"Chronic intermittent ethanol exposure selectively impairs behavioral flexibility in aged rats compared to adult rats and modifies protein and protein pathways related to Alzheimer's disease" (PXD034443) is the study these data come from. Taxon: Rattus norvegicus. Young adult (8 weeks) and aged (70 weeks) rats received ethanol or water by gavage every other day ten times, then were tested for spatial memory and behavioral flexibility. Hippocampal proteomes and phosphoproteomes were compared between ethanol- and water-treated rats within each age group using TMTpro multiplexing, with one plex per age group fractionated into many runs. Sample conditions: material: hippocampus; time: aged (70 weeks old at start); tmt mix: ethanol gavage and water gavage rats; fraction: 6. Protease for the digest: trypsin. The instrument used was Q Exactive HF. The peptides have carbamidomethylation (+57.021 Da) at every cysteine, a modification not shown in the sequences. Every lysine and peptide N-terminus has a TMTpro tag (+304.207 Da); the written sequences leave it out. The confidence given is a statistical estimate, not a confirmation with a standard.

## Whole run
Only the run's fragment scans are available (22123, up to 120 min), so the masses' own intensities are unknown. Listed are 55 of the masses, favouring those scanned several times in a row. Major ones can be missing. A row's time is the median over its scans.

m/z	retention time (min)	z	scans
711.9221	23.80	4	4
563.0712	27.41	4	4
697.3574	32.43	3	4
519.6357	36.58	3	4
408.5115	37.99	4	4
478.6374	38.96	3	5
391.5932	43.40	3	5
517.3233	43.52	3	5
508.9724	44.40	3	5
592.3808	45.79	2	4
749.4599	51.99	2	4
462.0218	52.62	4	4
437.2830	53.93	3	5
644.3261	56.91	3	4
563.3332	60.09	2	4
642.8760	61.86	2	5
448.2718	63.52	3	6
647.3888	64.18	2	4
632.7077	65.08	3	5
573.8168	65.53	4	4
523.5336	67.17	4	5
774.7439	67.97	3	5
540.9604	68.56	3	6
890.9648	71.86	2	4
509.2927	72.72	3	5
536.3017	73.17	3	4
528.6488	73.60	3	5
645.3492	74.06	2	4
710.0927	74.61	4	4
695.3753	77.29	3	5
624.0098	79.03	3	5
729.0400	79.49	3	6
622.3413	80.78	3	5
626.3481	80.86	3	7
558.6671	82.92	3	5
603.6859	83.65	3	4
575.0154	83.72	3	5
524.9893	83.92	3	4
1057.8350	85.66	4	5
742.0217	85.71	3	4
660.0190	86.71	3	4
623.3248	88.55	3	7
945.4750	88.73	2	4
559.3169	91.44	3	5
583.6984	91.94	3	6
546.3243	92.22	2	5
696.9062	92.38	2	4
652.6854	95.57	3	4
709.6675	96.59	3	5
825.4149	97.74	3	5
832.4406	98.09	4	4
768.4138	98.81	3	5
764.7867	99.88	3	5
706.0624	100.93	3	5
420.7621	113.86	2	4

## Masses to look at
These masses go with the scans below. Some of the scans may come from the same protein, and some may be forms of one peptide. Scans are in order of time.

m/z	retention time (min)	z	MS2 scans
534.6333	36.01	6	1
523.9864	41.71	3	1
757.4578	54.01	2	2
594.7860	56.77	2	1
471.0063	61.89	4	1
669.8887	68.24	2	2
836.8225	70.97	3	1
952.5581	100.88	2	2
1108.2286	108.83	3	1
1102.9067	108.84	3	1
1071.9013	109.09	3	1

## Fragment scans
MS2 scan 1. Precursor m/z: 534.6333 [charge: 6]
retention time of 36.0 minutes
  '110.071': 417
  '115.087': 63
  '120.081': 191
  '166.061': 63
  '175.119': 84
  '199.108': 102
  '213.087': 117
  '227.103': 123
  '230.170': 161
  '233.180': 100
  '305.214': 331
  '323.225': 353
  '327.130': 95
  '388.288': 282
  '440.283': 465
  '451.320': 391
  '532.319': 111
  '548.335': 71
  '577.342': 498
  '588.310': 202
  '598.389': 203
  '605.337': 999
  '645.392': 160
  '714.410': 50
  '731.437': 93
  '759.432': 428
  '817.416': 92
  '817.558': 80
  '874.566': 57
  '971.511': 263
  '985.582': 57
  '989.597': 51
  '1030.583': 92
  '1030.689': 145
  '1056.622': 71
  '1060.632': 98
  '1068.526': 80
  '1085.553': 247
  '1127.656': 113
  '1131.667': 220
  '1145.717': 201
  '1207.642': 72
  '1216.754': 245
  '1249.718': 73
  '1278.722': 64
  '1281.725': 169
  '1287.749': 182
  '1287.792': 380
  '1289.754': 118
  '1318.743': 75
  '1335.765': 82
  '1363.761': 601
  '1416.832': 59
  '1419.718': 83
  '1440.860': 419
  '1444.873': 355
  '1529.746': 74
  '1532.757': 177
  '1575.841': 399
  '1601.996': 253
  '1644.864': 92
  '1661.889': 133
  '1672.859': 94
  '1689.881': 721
Annotated peaks:
y1 +K	451.320
y2 +F	598.389
y3 +K	1030.689
y4 +D	1145.717
y5 +A	1216.754
y6 +A	1287.792
y7 +E	1416.832
b2 +YH	605.337
b4 +PD	817.416
b5 +K	1249.718
b6 +N	1363.761
b8 +PD	1575.841
b9 +N	1689.881
b9-NH3	1672.859
a1	440.283
a2	577.342
a6	1335.765
a9	1661.889
internal PE-CO	199.108
internal PD	213.087
internal PE	227.103
internal NPD	327.130
internal DK	548.335
internal PDK	645.392
internal PDKN	759.432
internal PDKNPD	971.511
imm(H)	110.071
imm(F)	120.081
tag ion	305.214
ID: YHPDKNPDNPEAADKFK
Certainty: 99%
From: DnaJ homolog subfamily C member 5 (Dnajc5, P60905)

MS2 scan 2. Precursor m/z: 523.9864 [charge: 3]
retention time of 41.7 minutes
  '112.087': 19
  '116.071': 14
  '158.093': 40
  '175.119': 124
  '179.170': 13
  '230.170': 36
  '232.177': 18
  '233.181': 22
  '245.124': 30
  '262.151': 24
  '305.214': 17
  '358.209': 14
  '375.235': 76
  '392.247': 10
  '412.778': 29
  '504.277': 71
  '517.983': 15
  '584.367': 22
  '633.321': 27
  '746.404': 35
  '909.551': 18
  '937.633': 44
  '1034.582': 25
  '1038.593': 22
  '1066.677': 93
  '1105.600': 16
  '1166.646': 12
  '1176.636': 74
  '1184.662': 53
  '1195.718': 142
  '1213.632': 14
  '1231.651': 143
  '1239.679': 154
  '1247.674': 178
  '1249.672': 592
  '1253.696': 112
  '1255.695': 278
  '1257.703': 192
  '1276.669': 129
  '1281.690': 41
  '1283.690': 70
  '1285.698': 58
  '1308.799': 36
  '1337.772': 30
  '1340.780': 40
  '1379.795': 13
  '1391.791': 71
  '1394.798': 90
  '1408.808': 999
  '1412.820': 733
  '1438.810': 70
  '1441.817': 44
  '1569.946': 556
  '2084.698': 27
Annotated peaks:
y1 +R	175.119
y2 +S	262.151
y3 +L	375.235
y4 +E	504.277
y5 +E	633.321
y6 +L	746.404
b1 +S	392.247
b2++ +K	412.778
b3 +L	937.633
b4 +E	1066.677
b5 +E	1195.718
b6 +L	1308.799
y1-NH3	158.093
y2-NH3	245.124
y3-NH3	358.209
p-H2O+++	517.983
p	1569.946
imm(R-NH3)	112.087
tag ion	305.214
ID: SKLEELSR
Certainty: 90%
From: Ras-specific guanine nucleotide-releasing factor 1 (Rasgrf1, P28818) (or a close relative)

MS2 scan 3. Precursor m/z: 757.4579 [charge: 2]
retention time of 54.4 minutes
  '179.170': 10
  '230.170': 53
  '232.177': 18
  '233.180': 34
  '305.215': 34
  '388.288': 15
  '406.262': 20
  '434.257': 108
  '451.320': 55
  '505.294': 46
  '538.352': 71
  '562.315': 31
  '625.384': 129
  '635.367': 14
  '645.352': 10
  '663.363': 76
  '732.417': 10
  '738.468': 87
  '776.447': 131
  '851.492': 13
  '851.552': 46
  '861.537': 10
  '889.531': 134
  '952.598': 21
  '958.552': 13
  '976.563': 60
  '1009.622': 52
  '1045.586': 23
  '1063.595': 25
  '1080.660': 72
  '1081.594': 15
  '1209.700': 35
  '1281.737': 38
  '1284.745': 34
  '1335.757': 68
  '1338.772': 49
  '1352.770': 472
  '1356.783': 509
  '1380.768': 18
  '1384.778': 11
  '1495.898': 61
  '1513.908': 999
Annotated peaks:
y1 +K	451.320
y2 +S	538.352
y3 +S	625.384
y4 +L	738.468
y5 +L	851.552
y6 +T	952.598
y7 +G	1009.622
y8 +A	1080.660
b1 +E	434.257
b2 +A	505.294
b3 +G	562.315
b4 +T	663.363
b5 +L	776.447
b6 +L	889.531
b7 +S	976.563
b8 +S	1063.595
b4-H2O	645.352
b7-H2O	958.552
b8-H2O	1045.586
a1	406.262
a4	635.367
a6	861.537
p	1513.908
tag ion	305.215
ID: EAGTLLSSK
Certainty: 99%
From: Ankyrin repeat and MYND domain-containing protein 2 (Ankmy2, A0A0G2K8N6)

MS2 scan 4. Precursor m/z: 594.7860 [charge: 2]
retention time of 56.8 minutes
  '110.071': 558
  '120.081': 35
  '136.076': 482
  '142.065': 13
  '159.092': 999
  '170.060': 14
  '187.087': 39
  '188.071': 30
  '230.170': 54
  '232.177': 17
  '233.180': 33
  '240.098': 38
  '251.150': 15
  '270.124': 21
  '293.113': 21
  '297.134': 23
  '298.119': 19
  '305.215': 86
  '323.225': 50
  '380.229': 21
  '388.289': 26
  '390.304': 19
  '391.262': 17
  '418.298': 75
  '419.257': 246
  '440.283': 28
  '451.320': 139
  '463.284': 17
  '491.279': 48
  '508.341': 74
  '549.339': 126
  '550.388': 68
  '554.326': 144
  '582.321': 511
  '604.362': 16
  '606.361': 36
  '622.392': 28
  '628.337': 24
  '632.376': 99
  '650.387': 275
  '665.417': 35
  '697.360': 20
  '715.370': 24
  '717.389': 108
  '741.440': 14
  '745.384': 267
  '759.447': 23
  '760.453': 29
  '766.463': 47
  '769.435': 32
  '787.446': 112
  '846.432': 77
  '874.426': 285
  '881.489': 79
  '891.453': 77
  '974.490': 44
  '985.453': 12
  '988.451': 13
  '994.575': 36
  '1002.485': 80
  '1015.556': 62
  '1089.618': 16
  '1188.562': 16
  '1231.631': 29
Annotated peaks: -
ID: no reliable match

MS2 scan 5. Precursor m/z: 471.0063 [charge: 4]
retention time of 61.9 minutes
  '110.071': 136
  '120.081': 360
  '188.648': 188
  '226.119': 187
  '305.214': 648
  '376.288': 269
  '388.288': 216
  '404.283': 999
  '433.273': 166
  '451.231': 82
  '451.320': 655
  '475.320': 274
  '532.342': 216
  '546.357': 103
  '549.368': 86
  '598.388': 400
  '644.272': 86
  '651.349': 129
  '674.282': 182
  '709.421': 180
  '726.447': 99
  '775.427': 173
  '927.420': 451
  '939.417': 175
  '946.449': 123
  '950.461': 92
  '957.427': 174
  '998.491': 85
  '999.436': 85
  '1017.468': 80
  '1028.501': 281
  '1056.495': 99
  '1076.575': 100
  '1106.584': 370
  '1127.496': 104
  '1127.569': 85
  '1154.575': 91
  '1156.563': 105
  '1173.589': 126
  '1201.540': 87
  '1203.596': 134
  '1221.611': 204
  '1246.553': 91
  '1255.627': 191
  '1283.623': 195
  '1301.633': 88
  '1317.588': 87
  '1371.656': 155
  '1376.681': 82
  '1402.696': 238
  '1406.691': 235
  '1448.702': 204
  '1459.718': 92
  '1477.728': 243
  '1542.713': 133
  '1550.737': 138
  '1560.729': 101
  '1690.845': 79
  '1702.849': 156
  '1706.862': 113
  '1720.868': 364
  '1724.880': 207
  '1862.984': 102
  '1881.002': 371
Annotated peaks: -
ID: none found

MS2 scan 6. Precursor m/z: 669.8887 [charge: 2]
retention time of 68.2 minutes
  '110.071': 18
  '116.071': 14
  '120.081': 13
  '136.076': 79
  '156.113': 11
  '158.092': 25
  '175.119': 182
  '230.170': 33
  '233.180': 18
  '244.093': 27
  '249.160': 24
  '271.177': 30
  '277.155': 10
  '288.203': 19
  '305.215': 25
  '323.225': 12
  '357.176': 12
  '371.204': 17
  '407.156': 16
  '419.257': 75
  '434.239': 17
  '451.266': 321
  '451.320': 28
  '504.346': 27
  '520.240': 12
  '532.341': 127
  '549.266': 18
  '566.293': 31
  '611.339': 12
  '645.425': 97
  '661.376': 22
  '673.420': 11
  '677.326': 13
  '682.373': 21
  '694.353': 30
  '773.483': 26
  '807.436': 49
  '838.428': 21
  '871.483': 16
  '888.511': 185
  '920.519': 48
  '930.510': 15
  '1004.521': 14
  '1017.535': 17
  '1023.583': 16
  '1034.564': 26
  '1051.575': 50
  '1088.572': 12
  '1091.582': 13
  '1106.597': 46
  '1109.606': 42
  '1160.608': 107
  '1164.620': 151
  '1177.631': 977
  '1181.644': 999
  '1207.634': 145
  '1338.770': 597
Annotated peaks:
y1 +R	175.119
y2 +I	288.203
y3 +Y	451.266
y4 +D	566.293
y5 +Q	694.353
y6 +I	807.436
y7 +I	920.519
b1 +N	419.257
b2 +I	532.341
b3 +I	645.425
b4 +Q	773.483
b5 +D	888.511
b6 +Y	1051.575
y1-NH3	158.092
y2-NH3	271.177
y3-NH3	434.239
y4-NH3	549.266
y5-NH3	677.326
b5-NH3	871.483
a2	504.346
a6	1023.583
p-NH3++	661.376
p	1338.770
internal IQD	357.176
internal QDY	407.156
internal IQDY	520.240
imm(Y)	136.076
tag ion	305.215
ID: NIIQDYIR
Certainty: 99%
From: Ras-specific guanine nucleotide-releasing factor 1 (Rasgrf1, P28818)

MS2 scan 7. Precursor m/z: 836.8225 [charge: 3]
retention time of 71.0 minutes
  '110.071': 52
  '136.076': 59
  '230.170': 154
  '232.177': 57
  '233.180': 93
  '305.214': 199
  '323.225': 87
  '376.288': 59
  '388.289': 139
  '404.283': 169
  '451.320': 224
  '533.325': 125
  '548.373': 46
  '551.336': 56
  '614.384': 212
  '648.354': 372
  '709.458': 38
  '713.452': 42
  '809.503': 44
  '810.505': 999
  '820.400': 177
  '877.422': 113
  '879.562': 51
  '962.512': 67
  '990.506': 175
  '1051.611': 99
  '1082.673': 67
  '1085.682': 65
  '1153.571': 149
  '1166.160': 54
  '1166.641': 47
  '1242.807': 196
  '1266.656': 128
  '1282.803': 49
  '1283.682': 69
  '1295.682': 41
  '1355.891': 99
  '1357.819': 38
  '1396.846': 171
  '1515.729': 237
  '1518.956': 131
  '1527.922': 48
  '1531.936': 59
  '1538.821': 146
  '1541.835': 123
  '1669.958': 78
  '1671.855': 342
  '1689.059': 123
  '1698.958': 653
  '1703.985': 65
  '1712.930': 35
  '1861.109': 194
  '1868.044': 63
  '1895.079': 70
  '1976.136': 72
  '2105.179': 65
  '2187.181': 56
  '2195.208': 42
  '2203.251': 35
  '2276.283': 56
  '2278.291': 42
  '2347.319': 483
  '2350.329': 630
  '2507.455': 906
Annotated peaks:
y1 +K	451.320
y2 +Y	614.384
y3 +V	713.452
y4 +P	810.505
y5 +K	1242.807
y6 +L	1355.891
y7 +Y	1518.956
y9 +GI	1689.059
y11 +GD	1861.109
y12 +N(deam)	1976.136
y13 +E	2105.179
b1 +V	404.283
b2 +E	533.325
b3 +N(deam)	648.354
b5 +GD	820.400
b6 +G	877.422
b7 +I	990.506
b8 +Y	1153.571
b9 +L	1266.656
b10 +K	1698.958
b12 +PV	1895.079
a1	376.288
a7	962.512
internal YLK	709.458
imm(Y)	136.076
tag ion	305.214
ID: VEN(deam)GDGIYLKPVYK
Certainty: 99%
From: Complement factor H (Cfh, Q91YB6)

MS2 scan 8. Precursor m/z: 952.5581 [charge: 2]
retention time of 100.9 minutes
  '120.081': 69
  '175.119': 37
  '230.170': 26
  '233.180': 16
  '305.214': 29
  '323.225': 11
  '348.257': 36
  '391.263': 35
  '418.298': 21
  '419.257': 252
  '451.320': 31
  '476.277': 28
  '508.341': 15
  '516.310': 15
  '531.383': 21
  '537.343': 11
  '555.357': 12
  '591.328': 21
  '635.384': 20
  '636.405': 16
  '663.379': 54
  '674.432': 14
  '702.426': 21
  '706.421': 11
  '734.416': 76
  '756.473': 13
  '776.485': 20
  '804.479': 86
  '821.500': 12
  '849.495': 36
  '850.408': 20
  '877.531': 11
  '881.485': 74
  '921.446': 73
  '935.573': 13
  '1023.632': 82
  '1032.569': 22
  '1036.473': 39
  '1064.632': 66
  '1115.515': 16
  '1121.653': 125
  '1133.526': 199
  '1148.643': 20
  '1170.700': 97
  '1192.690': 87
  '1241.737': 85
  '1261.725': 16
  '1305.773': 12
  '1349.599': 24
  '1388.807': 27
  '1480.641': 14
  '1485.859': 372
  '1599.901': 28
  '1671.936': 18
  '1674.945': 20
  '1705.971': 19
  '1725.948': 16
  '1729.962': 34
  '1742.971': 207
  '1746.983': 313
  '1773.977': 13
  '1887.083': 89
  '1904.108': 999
Annotated peaks:
y1 +R	175.119
y7	756.473
y10 +APV	1023.632
y11 +F	1170.700
y12 +A	1241.737
y13 +F	1388.807
y14 +P	1485.859
b1 +N	419.257
b2 +P	516.310
b3 +F	663.379
b4 +A	734.416
b5 +F	881.485
b8 +APV	1148.643
b9 +L	1261.725
y9-NH3	935.573
a1	391.263
a3	635.384
a4	706.421
p	1904.108
internal PVLLN	537.343
internal PVLLNV	636.405
imm(F)	120.081
tag ion	305.214
ID: NPFAFAPVLLNVAAR
Certainty: 99%
From: Afamin (Afm, P36953)

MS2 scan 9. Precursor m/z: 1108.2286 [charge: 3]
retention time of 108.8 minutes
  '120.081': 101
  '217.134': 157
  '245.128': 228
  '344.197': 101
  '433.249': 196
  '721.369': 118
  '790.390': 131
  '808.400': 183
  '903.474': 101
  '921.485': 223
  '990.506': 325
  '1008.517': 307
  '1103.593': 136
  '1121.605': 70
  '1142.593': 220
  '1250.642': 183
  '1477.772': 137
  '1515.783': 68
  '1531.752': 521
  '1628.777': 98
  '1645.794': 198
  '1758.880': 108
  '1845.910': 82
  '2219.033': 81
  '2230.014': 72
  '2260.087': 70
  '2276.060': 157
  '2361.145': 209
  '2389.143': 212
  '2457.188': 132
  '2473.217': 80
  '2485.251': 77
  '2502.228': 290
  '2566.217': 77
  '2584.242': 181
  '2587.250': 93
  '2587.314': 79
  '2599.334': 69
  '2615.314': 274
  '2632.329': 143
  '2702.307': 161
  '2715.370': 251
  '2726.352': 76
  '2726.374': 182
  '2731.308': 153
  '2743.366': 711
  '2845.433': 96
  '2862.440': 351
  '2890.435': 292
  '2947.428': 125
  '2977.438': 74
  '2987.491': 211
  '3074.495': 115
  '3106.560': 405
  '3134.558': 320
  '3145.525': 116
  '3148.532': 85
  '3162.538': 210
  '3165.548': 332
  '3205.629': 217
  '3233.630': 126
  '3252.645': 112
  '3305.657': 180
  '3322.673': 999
Annotated peaks:
y4	433.249
y13	1531.752
y14 +N	1645.794
y15 +L	1758.880
y16 +S	1845.910
b4	721.369
b5 +S	808.400
b6 +L	921.485
b7 +S	1008.517
b8 +L	1121.605
b9 +E	1250.642
b11 +NL	1477.772
b17	2219.033
b18 +G	2276.060
b19 +L	2389.143
b20 +L	2502.228
b21 +L	2615.314
b22 +Q	2743.366
b23 +F	2890.435
b24 +P	2987.491
b25 +F	3134.558
b26 +V	3233.630
y14-NH3	1628.777
b5-H2O	790.390
b6-H2O	903.474
b7-H2O	990.506
b8-H2O	1103.593
b22-NH3	2726.352
a19	2361.145
a21	2587.314
a22	2715.370
a23	2862.440
a25	3106.560
a26	3205.629
p	3322.673
internal FP-CO	217.134
internal FP	245.128
internal PFV	344.197
imm(F)	120.081
ID: EEGTSLSLENLSLNPYEGLLLQFPFVA with a calcium ion in place of two protons (+37.947 Da); the site is not settled
Certainty: 90%
From: Amino acid transporter heavy chain SLC3A2 (Slc3a2, Q794F9)

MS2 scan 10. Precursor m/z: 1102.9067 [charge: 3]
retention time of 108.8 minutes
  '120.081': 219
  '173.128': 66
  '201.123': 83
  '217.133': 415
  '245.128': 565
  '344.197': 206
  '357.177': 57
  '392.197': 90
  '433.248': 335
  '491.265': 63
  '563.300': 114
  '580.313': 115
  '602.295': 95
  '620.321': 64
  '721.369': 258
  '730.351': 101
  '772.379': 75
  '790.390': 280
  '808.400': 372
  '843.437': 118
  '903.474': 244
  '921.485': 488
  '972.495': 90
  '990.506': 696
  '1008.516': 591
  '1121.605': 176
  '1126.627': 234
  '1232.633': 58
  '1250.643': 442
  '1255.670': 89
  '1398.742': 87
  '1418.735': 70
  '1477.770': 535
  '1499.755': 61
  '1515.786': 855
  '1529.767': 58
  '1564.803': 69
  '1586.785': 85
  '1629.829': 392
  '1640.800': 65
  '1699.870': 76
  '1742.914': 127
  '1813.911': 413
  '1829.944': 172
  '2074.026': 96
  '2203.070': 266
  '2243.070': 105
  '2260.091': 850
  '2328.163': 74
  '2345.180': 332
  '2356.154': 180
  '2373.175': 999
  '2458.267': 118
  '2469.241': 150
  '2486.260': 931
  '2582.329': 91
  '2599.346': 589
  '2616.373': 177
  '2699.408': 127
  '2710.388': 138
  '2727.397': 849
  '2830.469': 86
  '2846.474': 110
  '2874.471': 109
Compared with scan 9, this peptide measures about 15.97 Da lighter. Recurring here: scan 9's b4, b5, b6, b7, b8, b9, b11 and y4. Moved by the same mass: that scan's b17 to 2203.070, b18 to 2260.091, b19 to 2373.175, b20 to 2486.260, b21 to 2599.346.
Annotated peaks:
y4	433.248
y5 +F	580.313
y11	1255.670
y12 +Y	1418.735
y13 +P	1515.786
y14 +N	1629.829
y15 +L	1742.914
y16 +S	1829.944
b2 +EE	563.300
b3 +G	620.321
b4 +T	721.369
b5 +S	808.400
b6 +L	921.485
b7 +S	1008.516
b8 +L	1121.605
b9 +E	1250.643
b11 +NL	1477.770
b12 +S	1564.803
b17	2203.070
b18 +G	2260.091
b19 +L	2373.175
b20 +L	2486.260
b21 +L	2599.346
b22 +Q	2727.397
b23 +F	2874.471
b5-H2O	790.390
b6-H2O	903.474
b7-H2O	990.506
b9-H2O	1232.633
b18-NH3	2243.070
b19-NH3	2356.154
b20-NH3	2469.241
b21-NH3	2582.329
b22-NH3	2710.388
a19	2345.180
a20	2458.267
a22	2699.408
a23	2846.474
internal SL-CO	173.128
internal SL	201.123
internal FP-CO	217.133
internal FP	245.128
internal PFV	344.197
internal LEN	357.177
internal FPF	392.197
internal FPFV	491.265
imm(F)	120.081
ID: EEGTSLSLENLSLNPYEGLLLQFPFVA, carrying a sodium ion in place of a proton (+21.982 Da) at an undetermined site
Certainty: 90%
From: Amino acid transporter heavy chain SLC3A2 (Slc3a2, Q794F9)

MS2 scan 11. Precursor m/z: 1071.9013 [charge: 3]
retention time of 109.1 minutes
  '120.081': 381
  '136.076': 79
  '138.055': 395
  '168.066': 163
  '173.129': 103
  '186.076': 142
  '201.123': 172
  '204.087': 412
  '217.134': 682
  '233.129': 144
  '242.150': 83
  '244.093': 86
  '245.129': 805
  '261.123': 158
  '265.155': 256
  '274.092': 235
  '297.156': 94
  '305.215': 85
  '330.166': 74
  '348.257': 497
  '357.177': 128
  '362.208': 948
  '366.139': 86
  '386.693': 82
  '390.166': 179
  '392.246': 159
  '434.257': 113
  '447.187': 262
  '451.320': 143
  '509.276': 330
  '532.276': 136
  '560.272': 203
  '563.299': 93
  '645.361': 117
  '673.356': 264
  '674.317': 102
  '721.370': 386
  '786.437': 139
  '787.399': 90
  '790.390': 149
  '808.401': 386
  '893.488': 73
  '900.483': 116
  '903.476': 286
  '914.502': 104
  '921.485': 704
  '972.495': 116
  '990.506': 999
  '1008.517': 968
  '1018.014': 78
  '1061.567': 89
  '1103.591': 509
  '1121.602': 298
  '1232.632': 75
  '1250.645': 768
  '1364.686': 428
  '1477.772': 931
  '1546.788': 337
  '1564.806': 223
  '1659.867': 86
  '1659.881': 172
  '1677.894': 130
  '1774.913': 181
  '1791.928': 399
Against scan 10, this peptide measures about 93.02 Da lighter. Shared peaks include scan 10's b4, b5, b6, b7, b8, b9, b11 and b12.
Annotated peaks:
y2 +FV	265.155
y3 +P	362.208
y4 +F	509.276
b1 +E	434.257
b2 +E	563.299
b4 +GT	721.370
b5 +S	808.401
b6 +L	921.485
b7 +S	1008.517
b8 +L	1121.602
b9 +E	1250.645
b10 +N	1364.686
b11 +L	1477.772
b12 +S	1564.806
b13 +L	1677.894
b14 +N	1791.928
b5-H2O	790.390
b6-H2O	903.476
b7-H2O	990.506
b8-H2O	1103.591
b9-H2O	1232.632
b12-H2O	1546.788
b13-H2O	1659.881
b14-NH3	1774.913
a6	893.488
internal SL-CO	173.129
internal SL	201.123
internal FP-CO	217.134
internal PY-CO	233.129
internal LQ	242.150
internal EN	244.093
internal FP	245.129
internal PY	261.123
internal SLE	330.166
internal LEN	357.177
internal PYE	390.166
internal PYEG	447.187
internal PYEGL	560.272
internal PYEGLL	673.356
imm(F)	120.081
imm(Y)	136.076
tag ion	305.215
ID: EEGTSLSLENLSLNPYEGLLLQFPFV
Certainty: 99%
From: Amino acid transporter heavy chain SLC3A2 (Slc3a2, Q794F9)

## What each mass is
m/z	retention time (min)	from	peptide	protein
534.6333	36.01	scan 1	YHPDKNPDNPEAADKFK	Dnajc5
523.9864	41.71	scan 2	SKLEELSR	Rasgrf1 (or a close relative)
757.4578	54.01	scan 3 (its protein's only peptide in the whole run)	EAGTLLSSK	Ankmy2 (rests on one peptide)
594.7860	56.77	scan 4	unknown	-
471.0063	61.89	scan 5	unknown	-
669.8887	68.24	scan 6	NIIQDYIR	Rasgrf1
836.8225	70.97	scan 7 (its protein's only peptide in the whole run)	VEN(deam)GDGIYLKPVYK	Cfh (rests on one peptide)
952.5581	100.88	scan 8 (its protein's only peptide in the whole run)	NPFAFAPVLLNVAAR	Afm (rests on one peptide)
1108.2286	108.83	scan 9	EEGTSLSLENLSLNPYEGLLLQFPFVA plus a calcium ion in place of two protons (+37.947 Da), site not determined	Slc3a2
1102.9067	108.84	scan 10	EEGTSLSLENLSLNPYEGLLLQFPFVA with a sodium ion in place of a proton (+21.982 Da) (unlocalised)	Slc3a2
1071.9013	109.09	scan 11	EEGTSLSLENLSLNPYEGLLLQFPFV	Slc3a2

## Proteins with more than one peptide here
- Scans 2 and 6: 2 peptides of Ras-specific guanine nucleotide-releasing factor 1 (Rasgrf1, P28818). These scans cover residues 224-231 and 414-421 of its 1244 residues. 1 of the peptides could also come from a close relative.
- Scans 9, 10 and 11: 2 peptides of Amino acid transporter heavy chain SLC3A2 (Slc3a2, Q794F9). These scans cover residues 501-527 of its 527 residues.